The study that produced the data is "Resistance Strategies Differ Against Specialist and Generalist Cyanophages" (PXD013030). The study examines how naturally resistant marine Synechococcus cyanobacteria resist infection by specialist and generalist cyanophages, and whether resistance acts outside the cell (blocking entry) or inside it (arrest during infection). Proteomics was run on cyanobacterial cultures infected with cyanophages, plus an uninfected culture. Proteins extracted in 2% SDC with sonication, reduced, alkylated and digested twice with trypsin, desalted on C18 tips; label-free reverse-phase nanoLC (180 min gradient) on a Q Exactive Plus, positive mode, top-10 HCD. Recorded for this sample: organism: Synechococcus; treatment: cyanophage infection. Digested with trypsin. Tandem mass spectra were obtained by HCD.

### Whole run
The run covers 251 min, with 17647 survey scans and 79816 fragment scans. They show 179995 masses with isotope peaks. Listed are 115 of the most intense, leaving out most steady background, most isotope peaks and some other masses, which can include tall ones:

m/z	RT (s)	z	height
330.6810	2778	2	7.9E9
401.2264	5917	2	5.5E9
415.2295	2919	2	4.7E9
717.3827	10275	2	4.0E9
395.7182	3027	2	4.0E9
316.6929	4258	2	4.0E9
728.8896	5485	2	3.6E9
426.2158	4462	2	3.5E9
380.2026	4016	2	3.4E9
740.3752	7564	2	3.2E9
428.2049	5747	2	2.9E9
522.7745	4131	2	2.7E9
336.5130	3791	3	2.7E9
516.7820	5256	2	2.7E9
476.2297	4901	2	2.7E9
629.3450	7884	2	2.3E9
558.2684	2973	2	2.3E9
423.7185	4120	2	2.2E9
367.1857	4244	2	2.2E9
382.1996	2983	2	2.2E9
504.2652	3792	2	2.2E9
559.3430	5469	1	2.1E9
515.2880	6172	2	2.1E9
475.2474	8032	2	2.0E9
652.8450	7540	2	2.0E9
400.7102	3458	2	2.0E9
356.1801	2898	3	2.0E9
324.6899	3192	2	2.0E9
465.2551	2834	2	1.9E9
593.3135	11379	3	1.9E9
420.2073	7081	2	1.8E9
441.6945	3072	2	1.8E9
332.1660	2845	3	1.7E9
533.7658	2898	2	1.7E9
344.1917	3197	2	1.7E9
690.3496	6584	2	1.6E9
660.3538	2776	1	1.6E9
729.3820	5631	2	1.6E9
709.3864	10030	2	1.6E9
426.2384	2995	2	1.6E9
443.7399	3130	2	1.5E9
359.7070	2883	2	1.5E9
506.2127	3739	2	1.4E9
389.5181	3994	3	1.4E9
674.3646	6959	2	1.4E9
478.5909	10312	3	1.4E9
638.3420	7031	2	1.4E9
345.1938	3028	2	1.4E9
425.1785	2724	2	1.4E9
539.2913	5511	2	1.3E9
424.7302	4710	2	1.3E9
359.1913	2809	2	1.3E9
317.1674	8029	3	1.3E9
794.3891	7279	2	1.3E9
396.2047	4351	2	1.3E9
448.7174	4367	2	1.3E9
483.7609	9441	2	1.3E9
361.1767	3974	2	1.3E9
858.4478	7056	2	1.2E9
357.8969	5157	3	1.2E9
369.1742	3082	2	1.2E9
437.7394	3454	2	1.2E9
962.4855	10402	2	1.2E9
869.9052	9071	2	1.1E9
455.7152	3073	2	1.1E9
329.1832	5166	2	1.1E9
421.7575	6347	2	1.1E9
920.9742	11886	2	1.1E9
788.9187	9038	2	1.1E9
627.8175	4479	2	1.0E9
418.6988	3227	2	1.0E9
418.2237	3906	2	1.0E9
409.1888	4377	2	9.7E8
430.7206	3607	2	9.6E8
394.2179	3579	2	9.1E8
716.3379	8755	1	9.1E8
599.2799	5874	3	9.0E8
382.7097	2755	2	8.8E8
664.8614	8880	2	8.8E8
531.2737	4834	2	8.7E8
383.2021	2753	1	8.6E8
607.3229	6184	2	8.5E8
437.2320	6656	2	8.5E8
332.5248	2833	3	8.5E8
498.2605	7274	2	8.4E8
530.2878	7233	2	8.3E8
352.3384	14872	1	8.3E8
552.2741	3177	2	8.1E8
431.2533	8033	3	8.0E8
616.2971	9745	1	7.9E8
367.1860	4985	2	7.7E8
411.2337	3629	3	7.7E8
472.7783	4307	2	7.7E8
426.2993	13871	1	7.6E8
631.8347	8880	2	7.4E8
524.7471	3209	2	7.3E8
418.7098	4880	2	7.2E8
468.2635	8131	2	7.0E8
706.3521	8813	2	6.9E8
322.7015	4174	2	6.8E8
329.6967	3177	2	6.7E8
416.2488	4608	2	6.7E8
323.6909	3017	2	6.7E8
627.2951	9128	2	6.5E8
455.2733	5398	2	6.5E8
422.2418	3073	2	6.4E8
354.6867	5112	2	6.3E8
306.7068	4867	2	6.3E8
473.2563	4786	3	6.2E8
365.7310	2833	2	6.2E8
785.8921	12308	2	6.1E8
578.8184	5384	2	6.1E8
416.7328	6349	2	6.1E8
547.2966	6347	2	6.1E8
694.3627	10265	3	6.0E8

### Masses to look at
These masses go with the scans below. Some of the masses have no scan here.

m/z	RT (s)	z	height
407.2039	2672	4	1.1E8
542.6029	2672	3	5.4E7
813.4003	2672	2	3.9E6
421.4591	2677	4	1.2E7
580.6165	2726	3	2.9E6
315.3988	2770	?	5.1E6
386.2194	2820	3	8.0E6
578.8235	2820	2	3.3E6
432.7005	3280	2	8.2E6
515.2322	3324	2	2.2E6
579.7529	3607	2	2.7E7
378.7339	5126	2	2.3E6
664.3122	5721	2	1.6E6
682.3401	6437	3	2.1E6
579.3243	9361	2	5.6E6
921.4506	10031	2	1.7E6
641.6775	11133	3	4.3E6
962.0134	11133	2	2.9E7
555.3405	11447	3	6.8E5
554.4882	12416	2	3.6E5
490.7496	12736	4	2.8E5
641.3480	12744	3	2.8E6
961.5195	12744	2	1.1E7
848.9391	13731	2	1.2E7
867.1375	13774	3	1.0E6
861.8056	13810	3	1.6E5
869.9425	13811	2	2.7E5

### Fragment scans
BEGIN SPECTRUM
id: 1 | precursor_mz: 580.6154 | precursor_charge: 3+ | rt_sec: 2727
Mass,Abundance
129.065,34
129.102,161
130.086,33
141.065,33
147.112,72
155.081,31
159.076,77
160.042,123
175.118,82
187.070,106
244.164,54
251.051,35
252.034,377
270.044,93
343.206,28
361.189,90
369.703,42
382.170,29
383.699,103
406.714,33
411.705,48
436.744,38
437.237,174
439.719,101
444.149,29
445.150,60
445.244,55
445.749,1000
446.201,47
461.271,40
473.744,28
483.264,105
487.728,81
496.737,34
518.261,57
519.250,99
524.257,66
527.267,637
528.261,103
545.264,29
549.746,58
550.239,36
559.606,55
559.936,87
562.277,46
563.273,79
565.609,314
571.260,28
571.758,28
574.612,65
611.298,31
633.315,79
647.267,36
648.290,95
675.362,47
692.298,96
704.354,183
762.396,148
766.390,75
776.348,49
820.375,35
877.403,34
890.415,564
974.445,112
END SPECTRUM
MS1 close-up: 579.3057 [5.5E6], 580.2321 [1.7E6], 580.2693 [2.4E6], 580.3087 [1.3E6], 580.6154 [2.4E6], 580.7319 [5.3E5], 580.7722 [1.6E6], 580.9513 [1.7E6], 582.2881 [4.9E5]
Shortlist: {"TRHEK[Glutaryl]PTQEGETGR": "40%", "none of these": "60%"}
Fragment annotation:
175.118 → y(1)
383.699 → b(5)++
473.744 → b(7)-H2O++
487.728 → y(9)++
519.250 → y(5)
524.257 → b(4)
574.612 → p-H2O+++
611.298 → b(9)++
648.290 → y(6)
766.390 → b(5)
776.348 → y(7)
877.403 → y(8)
974.445 → y(9)

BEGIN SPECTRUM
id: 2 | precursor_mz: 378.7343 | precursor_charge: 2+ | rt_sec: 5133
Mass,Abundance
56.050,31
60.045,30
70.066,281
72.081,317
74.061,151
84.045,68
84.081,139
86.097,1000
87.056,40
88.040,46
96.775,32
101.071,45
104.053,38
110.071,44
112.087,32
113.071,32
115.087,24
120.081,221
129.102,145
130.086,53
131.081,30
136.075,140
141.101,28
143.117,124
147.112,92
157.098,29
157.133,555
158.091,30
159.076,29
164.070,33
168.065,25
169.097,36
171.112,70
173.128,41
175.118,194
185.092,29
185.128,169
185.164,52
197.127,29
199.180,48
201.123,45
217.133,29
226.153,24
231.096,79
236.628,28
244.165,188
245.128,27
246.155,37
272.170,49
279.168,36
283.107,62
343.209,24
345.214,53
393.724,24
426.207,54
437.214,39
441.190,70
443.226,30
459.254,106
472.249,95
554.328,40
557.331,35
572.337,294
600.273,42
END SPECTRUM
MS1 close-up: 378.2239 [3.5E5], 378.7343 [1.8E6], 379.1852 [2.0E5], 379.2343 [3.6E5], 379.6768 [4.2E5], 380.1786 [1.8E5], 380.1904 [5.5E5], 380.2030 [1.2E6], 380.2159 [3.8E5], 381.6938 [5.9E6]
Shortlist: {"ALINTPK": "99%"}
Fragment annotation:
70.066 → Imm-P
74.061 → Imm-T
84.081 → Imm-K-NH3
86.097 → Imm-L/I
87.056 → Imm-N
129.102 → y(1)-H2O
130.086 → y(1)-NH3
147.112 → y(1)
157.133 → a(2)
185.128 → b(2)
226.153 → y(2)-H2O
244.165 → y(2)
345.214 → y(3)
459.254 → y(4)
554.328 → y(5)-H2O
572.337 → y(5)

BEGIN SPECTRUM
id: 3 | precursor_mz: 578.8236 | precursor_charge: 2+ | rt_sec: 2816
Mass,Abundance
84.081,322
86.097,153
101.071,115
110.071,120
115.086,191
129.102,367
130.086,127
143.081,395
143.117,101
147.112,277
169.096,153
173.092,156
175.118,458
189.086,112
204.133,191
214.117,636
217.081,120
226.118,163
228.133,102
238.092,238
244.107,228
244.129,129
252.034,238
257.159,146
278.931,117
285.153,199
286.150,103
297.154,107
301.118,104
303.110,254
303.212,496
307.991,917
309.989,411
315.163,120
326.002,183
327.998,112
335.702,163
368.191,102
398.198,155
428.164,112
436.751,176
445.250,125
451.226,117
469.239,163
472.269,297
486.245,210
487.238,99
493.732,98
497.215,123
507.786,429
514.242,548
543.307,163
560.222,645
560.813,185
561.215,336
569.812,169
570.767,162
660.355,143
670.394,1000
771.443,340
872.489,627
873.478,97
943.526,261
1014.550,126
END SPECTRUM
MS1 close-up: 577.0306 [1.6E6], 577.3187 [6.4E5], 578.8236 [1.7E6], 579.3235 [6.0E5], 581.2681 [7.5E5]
Shortlist: {"AAAATTPQAKAR": "99%"}
Fragment annotation:
84.081 → Imm-K-NH3
101.071 → Imm-Q
115.086 → a(2)
143.081 → b(2)
175.118 → y(1)
214.117 → b(3)
226.118 → int AAT-H2O
244.129 → int AAT
257.159 → a(4)
285.153 → b(4)
297.154 → int PQA
315.163 → int AAAT
335.702 → y(6)++
368.191 → b(5)-H2O
398.198 → int TPQA
436.751 → y(8)++
469.239 → b(6)-H2O
472.269 → y(9)++
507.786 → y(10)++
543.307 → y(11)++
569.812 → p-H2O++
670.394 → y(6)
771.443 → y(7)
872.489 → y(8)
943.526 → y(9)

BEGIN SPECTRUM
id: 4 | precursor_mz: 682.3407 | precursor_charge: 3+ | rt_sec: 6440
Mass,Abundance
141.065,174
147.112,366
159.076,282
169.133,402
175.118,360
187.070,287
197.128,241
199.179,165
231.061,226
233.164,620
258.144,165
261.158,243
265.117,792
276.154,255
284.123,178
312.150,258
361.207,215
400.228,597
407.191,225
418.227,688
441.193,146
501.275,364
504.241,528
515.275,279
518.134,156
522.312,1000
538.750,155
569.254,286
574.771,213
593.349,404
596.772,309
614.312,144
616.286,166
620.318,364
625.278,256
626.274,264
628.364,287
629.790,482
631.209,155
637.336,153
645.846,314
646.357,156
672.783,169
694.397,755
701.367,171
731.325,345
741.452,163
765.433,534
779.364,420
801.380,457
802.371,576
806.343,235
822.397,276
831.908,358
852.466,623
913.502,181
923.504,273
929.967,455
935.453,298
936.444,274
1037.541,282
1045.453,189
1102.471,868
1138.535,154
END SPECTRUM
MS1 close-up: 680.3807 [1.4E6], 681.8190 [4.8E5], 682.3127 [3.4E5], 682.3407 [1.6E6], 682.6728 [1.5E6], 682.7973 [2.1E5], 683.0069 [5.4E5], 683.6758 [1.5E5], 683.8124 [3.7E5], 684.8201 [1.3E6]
Shortlist: {"GEPVDEQGPVNASATAPIHR": "99%"}
Fragment annotation:
159.076 → a(2)
175.118 → y(1)
187.070 → b(2)
284.123 → b(3)
418.227 → y(8)-NH3++
441.193 → int EPVD
522.312 → y(4)
569.254 → int PVDEQ
593.349 → y(5)
620.318 → y(18)+++
626.274 → int PVDEQG
637.336 → y(13)-NH3++
645.846 → y(13)++
694.397 → y(6)
701.367 → y(14)-NH3++
765.433 → y(7)
831.908 → y(16)++
852.466 → y(8)
923.504 → y(9)
929.967 → y(18)++
1037.541 → y(10)

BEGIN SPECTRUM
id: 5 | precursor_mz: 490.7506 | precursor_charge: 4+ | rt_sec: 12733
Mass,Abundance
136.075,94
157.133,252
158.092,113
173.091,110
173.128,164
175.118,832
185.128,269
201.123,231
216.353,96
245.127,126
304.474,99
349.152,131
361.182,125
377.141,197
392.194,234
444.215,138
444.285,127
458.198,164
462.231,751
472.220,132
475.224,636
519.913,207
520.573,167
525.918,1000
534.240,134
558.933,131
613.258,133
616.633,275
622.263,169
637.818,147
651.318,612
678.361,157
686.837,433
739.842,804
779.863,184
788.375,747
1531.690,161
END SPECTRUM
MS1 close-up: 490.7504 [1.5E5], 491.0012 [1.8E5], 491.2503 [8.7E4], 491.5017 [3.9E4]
Shortlist: {"IATVPPSLNGALEALNADR, carrying a calcium ion in place of two protons (+37.947 Da) at an undetermined site": "40%", "none of these": "60%"}
Fragment annotation:
157.133 → a(2)
158.092 → y(1)-NH3
173.091 → int AT
173.128 → int TV-CO
175.118 → y(1)
185.128 → b(2)
201.123 → int TV
361.182 → y(3)
458.198 → y(4)-NH3
475.224 → y(4)
534.240 → y(10)++
739.842 → y(14)++
779.863 → y(15)-NH3++
788.375 → y(15)++

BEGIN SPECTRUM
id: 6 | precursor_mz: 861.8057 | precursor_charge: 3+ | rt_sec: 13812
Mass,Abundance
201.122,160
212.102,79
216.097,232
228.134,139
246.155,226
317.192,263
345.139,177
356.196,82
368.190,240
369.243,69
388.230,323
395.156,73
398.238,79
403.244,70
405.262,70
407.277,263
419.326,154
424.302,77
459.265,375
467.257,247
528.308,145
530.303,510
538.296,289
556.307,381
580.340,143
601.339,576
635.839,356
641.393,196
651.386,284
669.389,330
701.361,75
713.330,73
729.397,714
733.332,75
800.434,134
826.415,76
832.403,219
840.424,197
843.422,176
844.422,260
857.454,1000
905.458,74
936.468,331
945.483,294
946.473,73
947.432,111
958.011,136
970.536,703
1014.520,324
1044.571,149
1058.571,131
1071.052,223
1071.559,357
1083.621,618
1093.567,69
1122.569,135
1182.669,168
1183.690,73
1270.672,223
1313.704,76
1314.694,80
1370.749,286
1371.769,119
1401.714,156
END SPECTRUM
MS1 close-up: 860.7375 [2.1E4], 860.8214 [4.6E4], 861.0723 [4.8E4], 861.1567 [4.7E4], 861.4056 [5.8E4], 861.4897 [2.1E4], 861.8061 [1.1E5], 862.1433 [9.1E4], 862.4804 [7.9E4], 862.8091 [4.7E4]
Shortlist: {"ASIGGAVIPNFSVGMVLLQQAAAAAAR": "99%"}
Fragment annotation:
201.122 → int SI
212.102 → int PN
228.134 → int IGG
246.155 → y(2)
317.192 → y(3)
368.190 → b(5)-H2O
388.230 → y(4)
459.265 → y(5)
530.303 → y(6)
538.296 → b(7)-H2O
556.307 → b(7)
601.339 → y(7)
641.393 → a(8)
651.386 → b(8)-H2O
669.389 → b(8)
729.397 → y(8)
840.424 → y(9)-NH3
857.454 → y(9)
958.011 → y(19)++
970.536 → y(10)
1083.621 → y(11)
1270.672 → b(14)
1370.749 → y(14)
1401.714 → b(15)

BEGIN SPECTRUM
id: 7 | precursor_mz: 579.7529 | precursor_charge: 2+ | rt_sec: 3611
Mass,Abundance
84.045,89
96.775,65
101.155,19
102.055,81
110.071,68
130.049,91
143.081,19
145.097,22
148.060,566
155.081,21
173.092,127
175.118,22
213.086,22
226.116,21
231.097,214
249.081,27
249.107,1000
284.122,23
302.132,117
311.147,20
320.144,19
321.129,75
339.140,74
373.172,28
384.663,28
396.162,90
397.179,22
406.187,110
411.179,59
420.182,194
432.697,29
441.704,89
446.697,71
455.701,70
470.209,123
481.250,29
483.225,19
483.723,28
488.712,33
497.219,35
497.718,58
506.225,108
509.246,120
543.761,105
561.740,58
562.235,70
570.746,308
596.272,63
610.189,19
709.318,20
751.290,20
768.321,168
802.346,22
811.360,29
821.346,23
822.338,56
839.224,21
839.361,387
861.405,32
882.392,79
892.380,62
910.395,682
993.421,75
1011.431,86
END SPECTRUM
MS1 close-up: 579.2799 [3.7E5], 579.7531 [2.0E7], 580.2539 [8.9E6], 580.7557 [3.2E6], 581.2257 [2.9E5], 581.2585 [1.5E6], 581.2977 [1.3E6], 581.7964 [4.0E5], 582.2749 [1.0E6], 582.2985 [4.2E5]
Shortlist: {"SNHGLSGDAATE": "99%"}
Fragment annotation:
84.045 → Imm-E-H2O
102.055 → Imm-E
110.071 → Imm-H
130.049 → y(1)-H2O
143.081 → int AA
145.097 → int AT-CO
148.060 → y(1)
155.081 → int AT-H2O
173.092 → int AT
231.097 → y(2)-H2O
249.107 → y(2)
302.132 → y(3)-H2O
311.147 → a(3)
320.144 → y(3)
321.129 → b(3)-H2O
339.140 → b(3)
373.172 → y(4)-H2O
384.663 → b(8)++
396.162 → b(4)
411.179 → b(9)-H2O++
420.182 → b(9)++
446.697 → b(10)-H2O++
455.701 → b(10)++
470.209 → y(10)-H2O++
481.250 → a(5)
497.219 → b(11)-H2O++
497.718 → b(11)-NH3++
506.225 → b(11)++
509.246 → b(5)
570.746 → p-H2O++
596.272 → b(6)
751.290 → b(8)-NH3
768.321 → b(8)
802.346 → y(9)-H2O
811.360 → a(9)
821.346 → b(9)-H2O
822.338 → b(9)-NH3
839.361 → b(9)
892.380 → b(10)-H2O
910.395 → b(10)
993.421 → b(11)-H2O
1011.431 → b(11)

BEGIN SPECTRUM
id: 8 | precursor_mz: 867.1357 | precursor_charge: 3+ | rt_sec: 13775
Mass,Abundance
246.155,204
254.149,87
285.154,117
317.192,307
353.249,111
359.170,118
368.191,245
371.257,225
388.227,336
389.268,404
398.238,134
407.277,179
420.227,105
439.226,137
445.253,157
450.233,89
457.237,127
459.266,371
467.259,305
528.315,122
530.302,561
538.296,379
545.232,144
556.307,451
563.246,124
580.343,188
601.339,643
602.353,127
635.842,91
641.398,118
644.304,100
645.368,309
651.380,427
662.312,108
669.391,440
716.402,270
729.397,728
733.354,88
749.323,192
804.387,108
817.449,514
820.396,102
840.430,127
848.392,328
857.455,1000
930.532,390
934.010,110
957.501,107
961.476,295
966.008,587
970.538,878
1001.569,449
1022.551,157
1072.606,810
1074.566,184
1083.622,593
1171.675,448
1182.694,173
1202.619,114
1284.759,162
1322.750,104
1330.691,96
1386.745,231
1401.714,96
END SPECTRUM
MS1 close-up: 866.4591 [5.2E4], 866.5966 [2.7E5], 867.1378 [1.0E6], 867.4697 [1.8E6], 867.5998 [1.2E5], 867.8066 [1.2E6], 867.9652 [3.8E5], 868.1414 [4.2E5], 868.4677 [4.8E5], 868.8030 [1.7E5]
Compared with scan 6, this peptide measures about 15.99 Da heavier. Shared peaks include scan 6's y(4), y(5), y(6), y(7), y(8), y(9), y(10) and y(11). Shifted by that mass, divided by the ion's charge: that scan's y(14) to 1386.745, y(19)++ to 966.008.
Shortlist: {"ASIGGAVIPNFSVGM[Oxidation]VLLQQAAAAAAR": "99%"}
Fragment annotation:
246.155 → y(2)
254.149 → b(3)-H2O
285.154 → int GGAV
317.192 → y(3)
359.170 → int PNF
368.191 → b(5)-H2O
388.227 → y(4)
439.226 → b(6)-H2O
457.237 → b(6)
459.266 → y(5)
528.315 → a(7)
530.302 → y(6)
538.296 → b(7)-H2O
556.307 → b(7)
601.339 → y(7)
641.398 → a(8)
651.380 → b(8)-H2O
669.391 → b(8)
729.397 → y(8)
840.430 → y(9)-NH3
857.455 → y(9)
934.010 → y(19)-CH4SO++
957.501 → y(19)-NH3++
966.008 → y(19)++
970.538 → y(10)
1022.551 → y(20)++
1083.622 → y(11)
1182.694 → y(12)
1322.750 → y(14)-CH4SO
1386.745 → y(14)

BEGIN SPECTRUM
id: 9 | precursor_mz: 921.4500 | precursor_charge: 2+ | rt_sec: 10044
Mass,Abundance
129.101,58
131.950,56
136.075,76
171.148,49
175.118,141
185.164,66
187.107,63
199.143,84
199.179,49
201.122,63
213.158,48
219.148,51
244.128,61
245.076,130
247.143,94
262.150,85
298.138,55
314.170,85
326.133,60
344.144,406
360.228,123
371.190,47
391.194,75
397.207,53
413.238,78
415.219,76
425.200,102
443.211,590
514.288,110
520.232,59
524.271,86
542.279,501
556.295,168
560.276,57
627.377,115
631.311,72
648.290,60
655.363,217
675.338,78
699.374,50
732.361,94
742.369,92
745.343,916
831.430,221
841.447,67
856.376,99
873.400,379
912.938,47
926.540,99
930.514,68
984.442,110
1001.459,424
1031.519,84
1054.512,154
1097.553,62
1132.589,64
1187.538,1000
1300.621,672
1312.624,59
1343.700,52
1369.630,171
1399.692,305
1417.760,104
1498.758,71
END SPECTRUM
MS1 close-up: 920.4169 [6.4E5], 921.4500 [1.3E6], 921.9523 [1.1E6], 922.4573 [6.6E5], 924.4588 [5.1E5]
Shortlist: {"EDVVVIWQQPGAEESR": "99%"}
Fragment annotation:
171.148 → int VV-CO
175.118 → y(1)
185.164 → int VI-CO
199.143 → int VV
213.158 → int VI
245.076 → b(2)
262.150 → y(2)
314.170 → int DVV
326.133 → b(3)-H2O
344.144 → b(3)
391.194 → y(3)
413.238 → int DVVV
415.219 → a(4)
425.200 → b(4)-H2O
443.211 → b(4)
514.288 → a(5)
520.232 → y(4)
524.271 → b(5)-H2O
542.279 → b(5)
648.290 → y(6)
655.363 → b(6)
745.343 → y(7)
841.447 → b(7)
856.376 → y(8)-NH3
873.400 → y(8)
912.938 → p-NH3++
984.442 → y(9)-NH3
1001.459 → y(9)
1097.553 → b(9)
1187.538 → y(10)
1300.621 → y(11)
1399.692 → y(12)
1498.758 → y(13)

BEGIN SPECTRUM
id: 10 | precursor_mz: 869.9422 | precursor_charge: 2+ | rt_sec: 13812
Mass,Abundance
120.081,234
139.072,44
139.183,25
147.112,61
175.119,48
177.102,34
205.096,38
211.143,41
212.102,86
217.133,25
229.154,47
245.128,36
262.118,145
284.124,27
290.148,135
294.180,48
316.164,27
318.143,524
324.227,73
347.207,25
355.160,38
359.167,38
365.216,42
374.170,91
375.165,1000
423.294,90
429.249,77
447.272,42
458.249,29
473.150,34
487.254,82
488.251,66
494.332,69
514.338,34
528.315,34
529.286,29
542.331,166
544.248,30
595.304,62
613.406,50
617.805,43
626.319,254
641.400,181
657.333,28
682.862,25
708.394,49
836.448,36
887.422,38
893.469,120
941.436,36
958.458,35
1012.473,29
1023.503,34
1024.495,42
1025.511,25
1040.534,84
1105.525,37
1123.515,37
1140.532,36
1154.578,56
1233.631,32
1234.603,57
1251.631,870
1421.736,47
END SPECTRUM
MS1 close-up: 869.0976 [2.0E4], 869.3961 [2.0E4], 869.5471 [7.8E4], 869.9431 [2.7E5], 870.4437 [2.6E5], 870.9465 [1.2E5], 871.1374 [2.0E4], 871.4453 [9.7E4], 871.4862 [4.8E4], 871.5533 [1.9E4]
Shortlist: {"[Acetyl]-AGFGLPNFGQLTEAFK": "99%"}
Fragment annotation:
120.081 → Imm-F
147.112 → y(1)
177.102 → int GF-CO
205.096 → int GF
211.143 → int LP
212.102 → int PN
262.118 → int NF
290.148 → a(3)
294.180 → y(2)
318.143 → b(3)
347.207 → y(3)-H2O
359.167 → int PNF
365.216 → y(3)
375.165 → b(4)
488.251 → b(5)
544.248 → int PNFGQ
595.304 → y(5)
617.805 → y(11)-NH3++
626.319 → y(11)++
657.333 → int PNFGQL
682.862 → y(12)++
708.394 → y(6)
836.448 → y(7)
893.469 → y(8)
1023.503 → y(9)-NH3
1040.534 → y(9)
1154.578 → y(10)
1233.631 → y(11)-H2O
1234.603 → y(11)-NH3
1251.631 → y(11)
1421.736 → y(13)

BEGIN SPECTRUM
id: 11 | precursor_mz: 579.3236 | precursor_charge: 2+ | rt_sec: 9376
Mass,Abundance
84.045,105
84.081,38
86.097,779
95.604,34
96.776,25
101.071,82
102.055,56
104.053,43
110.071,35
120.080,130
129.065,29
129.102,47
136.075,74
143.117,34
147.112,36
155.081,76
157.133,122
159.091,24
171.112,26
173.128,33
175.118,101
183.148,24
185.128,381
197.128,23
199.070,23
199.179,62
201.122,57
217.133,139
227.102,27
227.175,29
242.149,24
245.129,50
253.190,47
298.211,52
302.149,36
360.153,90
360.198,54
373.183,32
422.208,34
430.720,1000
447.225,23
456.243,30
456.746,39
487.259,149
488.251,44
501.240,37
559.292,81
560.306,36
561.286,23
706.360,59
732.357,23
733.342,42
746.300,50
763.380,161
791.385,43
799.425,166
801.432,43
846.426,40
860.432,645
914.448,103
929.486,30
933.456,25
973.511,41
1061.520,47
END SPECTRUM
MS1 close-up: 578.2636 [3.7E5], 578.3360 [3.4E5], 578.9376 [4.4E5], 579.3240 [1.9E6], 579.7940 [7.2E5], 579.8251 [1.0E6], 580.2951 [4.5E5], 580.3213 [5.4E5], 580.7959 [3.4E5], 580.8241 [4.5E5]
Shortlist: {"LALPGFAQGQR": "99%"}
Fragment annotation:
84.045 → Imm-Q-NH3
86.097 → Imm-L/I
101.071 → Imm-Q
120.080 → Imm-F
155.081 → int PG
157.133 → a(2)
175.118 → y(1)
185.128 → b(2)
298.211 → b(3)
302.149 → int PGF
360.198 → y(3)
373.183 → int PGFA
422.208 → y(8)-NH3++
430.720 → y(8)++
487.259 → y(9)++
488.251 → y(4)
501.240 → int PGFAQ
559.292 → y(5)
706.360 → y(6)
763.380 → y(7)
860.432 → y(8)
973.511 → y(9)

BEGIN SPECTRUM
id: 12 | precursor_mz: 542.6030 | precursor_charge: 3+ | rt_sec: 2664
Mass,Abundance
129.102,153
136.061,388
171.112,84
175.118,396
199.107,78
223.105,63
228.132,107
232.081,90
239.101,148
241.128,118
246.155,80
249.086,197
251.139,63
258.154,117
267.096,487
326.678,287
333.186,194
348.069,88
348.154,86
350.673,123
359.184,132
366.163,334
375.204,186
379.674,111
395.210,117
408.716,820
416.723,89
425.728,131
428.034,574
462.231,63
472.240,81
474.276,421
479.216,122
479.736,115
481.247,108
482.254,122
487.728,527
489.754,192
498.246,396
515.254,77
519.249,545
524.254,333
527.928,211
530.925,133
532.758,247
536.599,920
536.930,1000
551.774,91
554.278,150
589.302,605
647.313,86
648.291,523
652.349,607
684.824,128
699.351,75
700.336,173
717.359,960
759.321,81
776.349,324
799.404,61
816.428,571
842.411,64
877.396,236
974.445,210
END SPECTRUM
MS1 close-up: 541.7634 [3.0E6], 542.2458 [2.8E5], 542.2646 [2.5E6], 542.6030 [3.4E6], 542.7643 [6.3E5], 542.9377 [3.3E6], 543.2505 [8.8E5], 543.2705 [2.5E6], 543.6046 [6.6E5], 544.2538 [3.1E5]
Shortlist: {"TRHEKPTQEGETGR": "99%"}
Fragment annotation:
171.112 → int PT-CO
175.118 → y(1)
199.107 → int PT
223.105 → y(4)-NH3++
241.128 → b(2)-NH3
258.154 → b(2)
326.678 → b(5)++
333.186 → y(3)
375.204 → b(6)++
379.674 → y(7)-H2O++
395.210 → b(3)
416.723 → b(7)-H2O++
425.728 → b(7)++
462.231 → y(4)
479.216 → y(9)-NH3++
481.247 → b(8)-NH3++
487.728 → y(9)++
489.754 → b(8)++
519.249 → y(5)
524.254 → b(4)
536.599 → p-H2O+++
536.930 → p-NH3+++
551.774 → y(10)++
554.278 → b(9)++
647.313 → b(11)++
648.291 → y(6)
652.349 → b(5)
684.824 → y(12)++
759.321 → y(7)-NH3
776.349 → y(7)
877.396 → y(8)
974.445 → y(9)

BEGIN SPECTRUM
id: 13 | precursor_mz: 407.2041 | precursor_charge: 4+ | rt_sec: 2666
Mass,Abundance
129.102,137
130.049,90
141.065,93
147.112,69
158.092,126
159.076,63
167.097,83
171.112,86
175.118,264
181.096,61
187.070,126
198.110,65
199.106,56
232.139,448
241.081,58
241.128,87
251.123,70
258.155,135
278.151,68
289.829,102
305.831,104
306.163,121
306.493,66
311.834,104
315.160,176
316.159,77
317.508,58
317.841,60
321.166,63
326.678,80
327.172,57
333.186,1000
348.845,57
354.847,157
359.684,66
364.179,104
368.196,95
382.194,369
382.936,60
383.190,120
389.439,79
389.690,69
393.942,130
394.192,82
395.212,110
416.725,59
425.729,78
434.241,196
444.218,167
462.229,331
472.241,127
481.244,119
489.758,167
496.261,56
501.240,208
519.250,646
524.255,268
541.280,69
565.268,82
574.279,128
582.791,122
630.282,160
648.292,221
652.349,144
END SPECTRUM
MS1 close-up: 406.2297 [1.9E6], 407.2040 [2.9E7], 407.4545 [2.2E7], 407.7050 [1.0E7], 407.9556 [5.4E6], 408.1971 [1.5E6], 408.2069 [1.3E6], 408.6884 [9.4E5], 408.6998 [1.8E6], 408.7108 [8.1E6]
Same neutral mass as scan 12, at another charge and at about the same time. Shared peaks include that scan's b(5)++, b(7)++, b(8)++, y(1), y(3), y(4), y(5) and y(6).
Shortlist: {"TRHEKPTQEGETGR": "99%"}
Fragment annotation:
141.065 → int TG-H2O
158.092 → y(1)-NH3
159.076 → int TG
167.097 → y(3)++
171.112 → int PT-CO
175.118 → y(1)
181.096 → int PT-H2O
187.070 → int EG
198.110 → b(3)++
199.106 → int PT
232.139 → y(2)
241.128 → b(2)-NH3
251.123 → y(5)-H2O++
258.155 → b(2)
316.159 → y(3)-NH3
326.678 → b(5)++
333.186 → y(3)
395.212 → b(3)
416.725 → b(7)-H2O++
425.729 → b(7)++
444.218 → y(4)-H2O
462.229 → y(4)
481.244 → b(8)-NH3++
489.758 → b(8)++
496.261 → a(4)
501.240 → y(5)-H2O
519.250 → y(5)
524.255 → b(4)
574.279 → b(10)-NH3++
582.791 → b(10)++
630.282 → y(6)-H2O
648.292 → y(6)
652.349 → b(5)

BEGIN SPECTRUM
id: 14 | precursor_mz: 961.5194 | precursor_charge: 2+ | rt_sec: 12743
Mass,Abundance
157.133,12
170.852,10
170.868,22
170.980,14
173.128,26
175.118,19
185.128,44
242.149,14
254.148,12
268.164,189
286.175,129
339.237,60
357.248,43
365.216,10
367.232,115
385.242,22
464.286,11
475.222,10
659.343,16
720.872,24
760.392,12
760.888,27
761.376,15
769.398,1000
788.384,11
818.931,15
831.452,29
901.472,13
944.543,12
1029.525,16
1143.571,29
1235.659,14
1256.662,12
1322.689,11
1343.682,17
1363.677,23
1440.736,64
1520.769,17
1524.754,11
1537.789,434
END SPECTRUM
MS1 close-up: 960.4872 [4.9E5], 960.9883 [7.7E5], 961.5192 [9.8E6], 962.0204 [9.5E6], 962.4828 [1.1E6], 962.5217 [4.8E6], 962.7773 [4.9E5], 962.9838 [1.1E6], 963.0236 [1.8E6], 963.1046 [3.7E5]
Shortlist: {"IATVPPSLNGALEALNADR": "99%"}
Fragment annotation:
157.133 → a(2)
175.118 → y(1)
185.128 → b(2)
268.164 → b(3)-H2O
286.175 → b(3)
357.248 → a(4)
367.232 → b(4)-H2O
385.242 → b(4)
464.286 → b(5)-H2O
475.222 → y(4)
659.343 → y(6)
720.872 → y(14)++
760.392 → y(15)-H2O++
760.888 → y(15)-NH3++
769.398 → y(15)++
788.384 → y(7)
818.931 → y(16)++
901.472 → y(8)
1029.525 → y(10)
1143.571 → y(11)
1256.662 → y(12)
1343.682 → y(13)
1440.736 → y(14)
1520.769 → y(15)-NH3
1537.789 → y(15)
Probable second peptide in the scan: AAVSADSSGSFIGGGELASLK (2+), giving b(3) 242.149, y(9) 831.452, y(13) 1235.659, y(14) 1322.689, y(16) 1524.754

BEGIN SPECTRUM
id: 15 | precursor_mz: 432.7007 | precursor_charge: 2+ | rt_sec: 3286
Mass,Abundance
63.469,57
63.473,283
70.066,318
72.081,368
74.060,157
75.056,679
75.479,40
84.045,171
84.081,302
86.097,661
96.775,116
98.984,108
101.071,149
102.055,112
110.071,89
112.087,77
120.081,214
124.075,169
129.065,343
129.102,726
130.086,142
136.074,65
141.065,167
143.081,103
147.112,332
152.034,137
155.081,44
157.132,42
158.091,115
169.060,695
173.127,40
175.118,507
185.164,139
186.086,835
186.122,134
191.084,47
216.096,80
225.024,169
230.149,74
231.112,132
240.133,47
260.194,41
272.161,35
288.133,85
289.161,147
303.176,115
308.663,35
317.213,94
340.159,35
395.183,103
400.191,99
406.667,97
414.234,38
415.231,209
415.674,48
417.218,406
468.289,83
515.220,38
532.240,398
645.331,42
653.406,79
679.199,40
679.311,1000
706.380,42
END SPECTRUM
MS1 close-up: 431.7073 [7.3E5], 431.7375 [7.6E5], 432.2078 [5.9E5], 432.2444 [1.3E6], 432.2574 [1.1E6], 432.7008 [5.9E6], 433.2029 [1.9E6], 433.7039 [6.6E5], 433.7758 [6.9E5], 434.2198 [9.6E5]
Shortlist: {"GQFDQNR": "99%"}
Fragment annotation:
84.045 → Imm-Q-NH3
101.071 → Imm-Q
112.087 → Imm-R-NH3
120.081 → Imm-F
158.091 → a(2)
169.060 → b(2)-NH3
175.118 → y(1)
186.086 → b(2)
289.161 → y(2)
340.159 → y(5)++
395.183 → y(6)-H2O++
400.191 → y(3)-NH3
417.218 → y(3)
515.220 → y(4)-NH3
532.240 → y(4)
679.311 → y(5)

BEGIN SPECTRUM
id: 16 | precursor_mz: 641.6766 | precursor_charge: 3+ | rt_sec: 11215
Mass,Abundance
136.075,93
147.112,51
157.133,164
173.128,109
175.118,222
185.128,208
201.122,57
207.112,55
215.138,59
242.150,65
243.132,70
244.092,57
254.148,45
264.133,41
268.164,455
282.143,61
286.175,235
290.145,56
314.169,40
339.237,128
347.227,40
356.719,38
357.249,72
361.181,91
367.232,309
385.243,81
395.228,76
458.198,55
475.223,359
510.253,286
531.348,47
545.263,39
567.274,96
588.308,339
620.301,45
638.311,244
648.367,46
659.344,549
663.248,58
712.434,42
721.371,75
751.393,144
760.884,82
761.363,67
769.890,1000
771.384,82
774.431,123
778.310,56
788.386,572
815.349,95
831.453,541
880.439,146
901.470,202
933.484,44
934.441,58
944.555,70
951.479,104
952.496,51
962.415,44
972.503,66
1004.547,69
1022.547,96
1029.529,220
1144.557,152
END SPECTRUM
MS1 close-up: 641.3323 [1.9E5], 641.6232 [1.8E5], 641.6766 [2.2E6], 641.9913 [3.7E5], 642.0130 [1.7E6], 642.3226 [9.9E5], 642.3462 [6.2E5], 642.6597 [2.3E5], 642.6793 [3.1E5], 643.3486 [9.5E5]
Against scan 14, the neutral mass is about 0.98 Da heavier. The peaks in common include that scan's b(3), b(4), y(1), y(4), y(6), y(7), y(8) and y(10). Shifted by that mass, divided by the ion's charge: that scan's y(11) to 1144.557, y(14)++ to 721.371, y(15)++ to 769.890.
Shortlist: {"IATVPPSLN[Deamidated]GALEALNADR": "99%"}
Fragment annotation:
157.133 → a(2)
173.128 → int TV-CO
175.118 → y(1)
185.128 → b(2)
201.122 → int TV
215.138 → int LE-CO
242.150 → int GAL
243.132 → int LE
244.092 → int N[Deamidated]GA
264.133 → int PPS-H2O
268.164 → b(3)-H2O
282.143 → int PPS
286.175 → b(3)
290.145 → y(2)
314.169 → int ALE
357.249 → a(4)
361.181 → y(3)
367.232 → b(4)-H2O
385.243 → b(4)
395.228 → int TVPP
458.198 → y(4)-NH3
475.223 → y(4)
510.253 → int PPSLN[Deamidated]
567.274 → int PPSLN[Deamidated]G
588.308 → y(5)
648.367 → b(7)-H2O
659.344 → y(6)
721.371 → y(14)++
760.884 → y(15)-H2O++
769.890 → y(15)++
788.386 → y(7)
901.470 → y(8)
972.503 → y(9)
1022.547 → b(11)
1029.529 → y(10)
1144.557 → y(11)

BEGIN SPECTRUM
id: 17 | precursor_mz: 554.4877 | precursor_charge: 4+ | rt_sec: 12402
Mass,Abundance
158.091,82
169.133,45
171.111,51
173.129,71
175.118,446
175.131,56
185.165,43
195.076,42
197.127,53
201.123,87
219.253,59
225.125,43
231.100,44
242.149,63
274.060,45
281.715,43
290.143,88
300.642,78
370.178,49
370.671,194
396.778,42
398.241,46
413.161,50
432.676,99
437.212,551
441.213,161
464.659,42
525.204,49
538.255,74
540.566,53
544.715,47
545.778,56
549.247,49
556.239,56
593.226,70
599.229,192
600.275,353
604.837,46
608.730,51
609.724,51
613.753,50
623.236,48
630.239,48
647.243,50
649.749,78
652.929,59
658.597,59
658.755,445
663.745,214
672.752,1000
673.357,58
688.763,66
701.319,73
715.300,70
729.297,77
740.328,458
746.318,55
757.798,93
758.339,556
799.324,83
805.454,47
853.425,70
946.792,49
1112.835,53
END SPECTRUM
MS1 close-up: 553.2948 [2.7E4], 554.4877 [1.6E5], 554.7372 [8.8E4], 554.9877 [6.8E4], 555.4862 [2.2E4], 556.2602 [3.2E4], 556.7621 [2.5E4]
Shortlist: no reliable match

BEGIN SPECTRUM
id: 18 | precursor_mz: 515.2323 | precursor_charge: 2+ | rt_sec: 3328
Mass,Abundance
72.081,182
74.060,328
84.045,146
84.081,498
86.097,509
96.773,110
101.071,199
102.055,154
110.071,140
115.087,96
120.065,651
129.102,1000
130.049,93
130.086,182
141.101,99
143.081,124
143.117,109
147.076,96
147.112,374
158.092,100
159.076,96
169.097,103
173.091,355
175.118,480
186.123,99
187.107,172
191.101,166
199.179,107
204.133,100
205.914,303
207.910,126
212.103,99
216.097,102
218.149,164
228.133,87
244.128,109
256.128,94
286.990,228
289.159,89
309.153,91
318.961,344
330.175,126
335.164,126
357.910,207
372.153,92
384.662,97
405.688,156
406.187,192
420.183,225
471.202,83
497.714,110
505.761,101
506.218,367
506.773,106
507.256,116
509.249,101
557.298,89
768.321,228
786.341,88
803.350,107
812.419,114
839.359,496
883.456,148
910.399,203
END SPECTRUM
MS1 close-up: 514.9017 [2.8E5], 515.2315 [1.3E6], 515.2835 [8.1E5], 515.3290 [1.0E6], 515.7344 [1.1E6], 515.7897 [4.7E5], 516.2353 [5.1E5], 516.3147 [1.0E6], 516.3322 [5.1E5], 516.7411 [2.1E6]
Against scan 7, this peptide measures about 129.04 Da lighter. Recurring here: that scan's b(5), b(8), b(8)++, b(9), b(9)++ and b(10). Shifted by that mass: that scan's y(2) to 120.065 (y(1) here), y(3) to 191.101 (y(2) here).
Shortlist: {"SNHGLSGDAAT": "55%", "none of these": "45%"}
Fragment annotation:
74.060 → Imm-T
86.097 → Imm-L/I
102.055 → y(1)-H2O
110.071 → Imm-H
120.065 → y(1)
173.091 → y(2)-H2O
191.101 → y(2)
244.128 → y(3)-H2O
384.662 → b(8)++
405.688 → y(9)-H2O++
420.183 → b(9)++
506.218 → p-H2O++
509.249 → b(5)
768.321 → b(8)
839.359 → b(9)
910.399 → b(10)

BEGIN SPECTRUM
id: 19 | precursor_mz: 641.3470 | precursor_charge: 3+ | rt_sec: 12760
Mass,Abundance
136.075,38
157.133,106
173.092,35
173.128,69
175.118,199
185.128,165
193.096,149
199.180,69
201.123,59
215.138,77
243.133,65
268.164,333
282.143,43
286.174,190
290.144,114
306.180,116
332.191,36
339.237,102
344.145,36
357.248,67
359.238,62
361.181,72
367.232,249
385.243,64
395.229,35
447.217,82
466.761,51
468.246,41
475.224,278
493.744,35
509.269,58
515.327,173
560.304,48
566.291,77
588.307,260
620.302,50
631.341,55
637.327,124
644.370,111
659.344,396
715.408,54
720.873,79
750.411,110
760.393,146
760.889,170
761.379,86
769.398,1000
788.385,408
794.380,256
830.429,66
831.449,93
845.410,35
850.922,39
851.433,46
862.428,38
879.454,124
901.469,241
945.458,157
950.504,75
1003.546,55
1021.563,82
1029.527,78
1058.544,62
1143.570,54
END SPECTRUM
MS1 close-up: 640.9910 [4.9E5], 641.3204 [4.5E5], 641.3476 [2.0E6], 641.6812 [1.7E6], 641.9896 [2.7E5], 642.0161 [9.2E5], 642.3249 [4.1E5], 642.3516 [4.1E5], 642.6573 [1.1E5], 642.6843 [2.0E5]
Same neutral mass as scan 14, in a different charge state and at about the same time. Shared peaks include scan 14's y(4), y(6), y(7), y(8), y(10), y(11), y(14)++ and y(15)++.
Shortlist: {"IATVPPSLNGALEALNADR": "99%"}
Fragment annotation:
157.133 → a(2)
173.092 → int AT
173.128 → int TV-CO
175.118 → y(1)
185.128 → b(2)
201.123 → int TV
215.138 → int LE-CO
243.133 → int LE
268.164 → b(3)-H2O
282.143 → int PPS
286.174 → b(3)
290.144 → y(2)
357.248 → a(4)
361.181 → y(3)
367.232 → b(4)-H2O
385.243 → b(4)
395.229 → int TVPP
475.224 → y(4)
509.269 → int PPSLN
566.291 → int PPSLNG
588.307 → y(5)
659.344 → y(6)
720.873 → y(14)++
760.393 → y(15)-H2O++
760.889 → y(15)-NH3++
769.398 → y(15)++
788.385 → y(7)
901.469 → y(8)
1003.546 → b(11)-H2O
1021.563 → b(11)
1029.527 → y(10)
1143.570 → y(11)

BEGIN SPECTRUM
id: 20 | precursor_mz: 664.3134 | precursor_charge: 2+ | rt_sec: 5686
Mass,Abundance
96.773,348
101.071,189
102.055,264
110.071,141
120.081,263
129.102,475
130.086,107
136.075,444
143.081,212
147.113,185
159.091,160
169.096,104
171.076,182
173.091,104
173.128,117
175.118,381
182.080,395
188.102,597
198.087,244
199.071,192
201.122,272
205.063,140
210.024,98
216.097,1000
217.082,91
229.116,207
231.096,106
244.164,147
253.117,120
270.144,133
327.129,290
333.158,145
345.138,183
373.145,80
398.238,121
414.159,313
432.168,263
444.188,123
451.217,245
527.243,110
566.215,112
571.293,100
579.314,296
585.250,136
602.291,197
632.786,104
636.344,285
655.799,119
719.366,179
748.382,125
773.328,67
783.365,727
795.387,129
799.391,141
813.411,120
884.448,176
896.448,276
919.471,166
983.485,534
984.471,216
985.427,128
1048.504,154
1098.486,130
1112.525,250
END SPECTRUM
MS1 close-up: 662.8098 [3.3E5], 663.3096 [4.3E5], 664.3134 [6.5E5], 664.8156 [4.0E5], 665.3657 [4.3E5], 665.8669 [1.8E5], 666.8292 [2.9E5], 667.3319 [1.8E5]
Shortlist: {"NTESLGM[Oxidation]KPTAY": "99%"}
Fragment annotation:
102.055 → Imm-E
136.075 → Imm-Y
173.091 → int TA
173.128 → int SL-CO
182.080 → y(1)
188.102 → a(2)
198.087 → b(2)-H2O
199.071 → b(2)-NH3
201.122 → int SL
205.063 → int GM[Oxidation]
216.097 → b(2)
217.082 → int ES
231.096 → int TE
253.117 → y(2)
270.144 → int PTA
327.129 → b(3)-H2O
333.158 → int GM[Oxidation]K
345.138 → b(3)
398.238 → int KPTA
414.159 → b(4)-H2O
432.168 → b(4)
451.217 → y(4)
527.243 → b(5)-H2O
579.314 → y(5)
585.250 → b(6)-NH3
655.799 → p-NH3++
719.366 → y(7)-CH4SO
783.365 → y(7)
813.411 → b(8)-CH4SO
896.448 → y(8)
983.485 → y(9)
1112.525 → y(10)

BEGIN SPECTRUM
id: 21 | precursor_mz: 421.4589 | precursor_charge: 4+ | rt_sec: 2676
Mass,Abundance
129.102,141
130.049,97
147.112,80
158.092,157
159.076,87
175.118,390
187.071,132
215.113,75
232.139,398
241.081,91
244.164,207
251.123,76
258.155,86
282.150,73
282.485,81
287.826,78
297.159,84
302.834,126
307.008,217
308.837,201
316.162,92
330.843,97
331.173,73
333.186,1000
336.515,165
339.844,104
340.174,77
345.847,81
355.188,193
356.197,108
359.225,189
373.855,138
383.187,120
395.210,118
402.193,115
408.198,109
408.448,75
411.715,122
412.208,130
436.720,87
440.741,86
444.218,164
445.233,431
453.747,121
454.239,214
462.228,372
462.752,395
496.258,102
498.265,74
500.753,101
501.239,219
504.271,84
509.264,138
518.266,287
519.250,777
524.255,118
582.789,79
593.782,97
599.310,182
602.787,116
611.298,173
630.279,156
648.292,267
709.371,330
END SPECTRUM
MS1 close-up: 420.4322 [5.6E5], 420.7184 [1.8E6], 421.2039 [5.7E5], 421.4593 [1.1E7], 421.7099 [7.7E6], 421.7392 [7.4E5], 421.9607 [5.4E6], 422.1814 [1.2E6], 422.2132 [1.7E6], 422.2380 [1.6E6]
Against scan 13, this peptide measures about 57.02 Da heavier. Shared peaks include that scan's b(3), b(4), y(1), y(2), y(3), y(4), y(5) and y(6). Shifted by that mass, divided by the ion's charge: that scan's b(5) to 709.371, b(5)++ to 355.188, b(7)++ to 454.239, b(8)++ to 518.266, b(10)++ to 611.298.
Shortlist: {"TRHEK[Carbamidomethyl]PTQEGETGR": "70%", "none of these": "30%"}
Fragment annotation:
158.092 → y(1)-NH3
159.076 → int TG
175.118 → y(1)
187.071 → int EG
215.113 → y(2)-NH3
232.139 → y(2)
251.123 → y(5)-H2O++
258.155 → b(2)
316.162 → y(3)-NH3
333.186 → y(3)
345.847 → b(8)+++
355.188 → b(5)++
395.210 → b(3)
444.218 → y(4)-H2O
445.233 → b(7)-H2O++
454.239 → b(7)++
462.228 → y(4)
496.258 → a(4)
501.239 → y(5)-H2O
509.264 → b(8)-H2O++
518.266 → b(8)++
519.250 → y(5)
524.255 → b(4)
582.789 → b(9)++
602.787 → b(10)-NH3++
611.298 → b(10)++
630.279 → y(6)-H2O
648.292 → y(6)
709.371 → b(5)

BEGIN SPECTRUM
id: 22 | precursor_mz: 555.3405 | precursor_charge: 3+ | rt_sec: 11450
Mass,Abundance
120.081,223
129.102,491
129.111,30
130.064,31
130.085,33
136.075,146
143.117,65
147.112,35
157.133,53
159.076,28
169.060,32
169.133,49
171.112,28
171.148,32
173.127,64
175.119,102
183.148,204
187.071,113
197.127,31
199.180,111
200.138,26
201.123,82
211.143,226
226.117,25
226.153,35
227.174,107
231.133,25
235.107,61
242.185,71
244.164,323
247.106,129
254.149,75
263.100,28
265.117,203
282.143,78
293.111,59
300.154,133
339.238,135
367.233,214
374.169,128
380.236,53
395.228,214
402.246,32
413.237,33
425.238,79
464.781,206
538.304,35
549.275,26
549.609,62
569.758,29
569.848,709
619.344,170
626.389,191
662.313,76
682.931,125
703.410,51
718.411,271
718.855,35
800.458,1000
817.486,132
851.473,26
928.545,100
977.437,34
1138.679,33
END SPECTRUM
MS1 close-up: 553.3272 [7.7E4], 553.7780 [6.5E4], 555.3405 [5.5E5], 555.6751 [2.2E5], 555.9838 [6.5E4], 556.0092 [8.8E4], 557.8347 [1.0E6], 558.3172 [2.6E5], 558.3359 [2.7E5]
Shortlist: {"EGILLPLKPSTLLNR": "99%"}
Fragment annotation:
129.111 → Imm-R
143.117 → int GI-CO
159.076 → a(2)
169.060 → b(2)-H2O
171.112 → int GI
175.119 → y(1)
183.148 → int LP-CO
187.071 → b(2)
199.180 → int IL-CO
211.143 → int LP
226.153 → int KP
227.174 → int IL
242.185 → int LK
282.143 → b(3)-H2O
300.154 → b(3)
339.238 → int PLK
395.228 → b(4)-H2O
402.246 → y(3)
413.237 → b(4)
464.781 → y(8)++
569.848 → y(10)++
626.389 → y(11)++
682.931 → y(12)++
703.410 → y(6)
800.458 → y(7)
928.545 → y(8)
1138.679 → y(10)

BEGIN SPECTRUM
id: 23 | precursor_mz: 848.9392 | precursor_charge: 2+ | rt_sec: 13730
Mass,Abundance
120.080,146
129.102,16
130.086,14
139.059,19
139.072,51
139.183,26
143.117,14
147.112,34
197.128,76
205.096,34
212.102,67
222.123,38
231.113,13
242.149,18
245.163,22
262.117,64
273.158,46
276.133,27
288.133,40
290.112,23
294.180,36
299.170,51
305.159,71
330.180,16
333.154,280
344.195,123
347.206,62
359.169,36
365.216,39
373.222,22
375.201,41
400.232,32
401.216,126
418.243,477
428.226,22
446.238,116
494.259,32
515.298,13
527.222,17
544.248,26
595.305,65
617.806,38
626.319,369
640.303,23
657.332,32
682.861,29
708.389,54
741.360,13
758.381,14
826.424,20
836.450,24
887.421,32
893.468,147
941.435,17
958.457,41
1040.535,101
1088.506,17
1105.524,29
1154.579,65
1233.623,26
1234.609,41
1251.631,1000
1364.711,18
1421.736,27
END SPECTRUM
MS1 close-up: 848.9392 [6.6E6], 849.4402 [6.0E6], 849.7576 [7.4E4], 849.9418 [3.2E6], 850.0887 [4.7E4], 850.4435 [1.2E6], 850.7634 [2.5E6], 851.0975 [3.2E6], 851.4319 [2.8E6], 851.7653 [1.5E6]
Relative to scan 10, this peptide measures about 42.01 Da lighter. The peaks in common include that scan's y(7), y(8), y(9), y(10), y(11), y(11)++, y(12)++ and y(13). Moved by the same mass: scan 10's b(3) to 276.133, b(4) to 333.154, b(5) to 446.238.
Shortlist: {"AGFGLPNFGQLTEAFK": "99%"}
Fragment annotation:
120.080 → Imm-F
129.102 → y(1)-H2O
130.086 → y(1)-NH3
147.112 → y(1)
205.096 → int GF
212.102 → int PN
242.149 → int QL
262.117 → int NF
276.133 → b(3)
294.180 → y(2)
299.170 → int GQL
305.159 → a(4)
333.154 → b(4)
347.206 → y(3)-H2O
359.169 → int PNF
365.216 → y(3)
375.201 → int GFGL
418.243 → a(5)
428.226 → b(5)-H2O
446.238 → b(5)
494.259 → y(4)
544.248 → int PNFGQ
595.305 → y(5)
617.806 → y(11)-NH3++
626.319 → y(11)++
640.303 → b(7)-NH3
657.332 → b(7)
682.861 → y(12)++
708.389 → y(6)
836.450 → y(7)
893.468 → y(8)
1040.535 → y(9)
1154.579 → y(10)
1233.623 → y(11)-H2O
1234.609 → y(11)-NH3
1251.631 → y(11)
1364.711 → y(12)
1421.736 → y(13)

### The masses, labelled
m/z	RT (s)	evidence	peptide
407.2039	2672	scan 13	TRHEKPTQEGETGR
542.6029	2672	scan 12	TRHEKPTQEGETGR
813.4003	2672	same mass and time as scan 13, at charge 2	TRHEKPTQEGETGR
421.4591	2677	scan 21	TRHEK[Carbamidomethyl]PTQEGETGR (uncertain)
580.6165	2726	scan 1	TRHEK[Glutaryl]PTQEGETGR (only a guess)
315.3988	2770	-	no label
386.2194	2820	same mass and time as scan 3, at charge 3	AAAATTPQAKAR
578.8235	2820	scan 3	AAAATTPQAKAR
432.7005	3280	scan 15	GQFDQNR
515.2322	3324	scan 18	SNHGLSGDAAT (uncertain)
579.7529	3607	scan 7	SNHGLSGDAATE
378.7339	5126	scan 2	ALINTPK
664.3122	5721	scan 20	NTESLGM[Oxidation]KPTAY
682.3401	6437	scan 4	GEPVDEQGPVNASATAPIHR
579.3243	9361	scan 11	LALPGFAQGQR
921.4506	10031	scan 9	EDVVVIWQQPGAEESR
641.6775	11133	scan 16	IATVPPSLN[Deamidated]GALEALNADR
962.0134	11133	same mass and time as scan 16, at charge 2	IATVPPSLN[Deamidated]GALEALNADR
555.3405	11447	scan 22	EGILLPLKPSTLLNR
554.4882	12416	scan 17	no label
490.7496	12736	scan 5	IATVPPSLNGALEALNADR with a calcium ion in place of two protons (+37.947 Da); the site is not settled (only a guess)
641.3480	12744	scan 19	IATVPPSLNGALEALNADR
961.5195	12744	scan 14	IATVPPSLNGALEALNADR
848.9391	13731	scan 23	AGFGLPNFGQLTEAFK
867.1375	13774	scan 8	ASIGGAVIPNFSVGM[Oxidation]VLLQQAAAAAAR
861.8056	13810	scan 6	ASIGGAVIPNFSVGMVLLQQAAAAAAR
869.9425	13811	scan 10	[Acetyl]-AGFGLPNFGQLTEAFK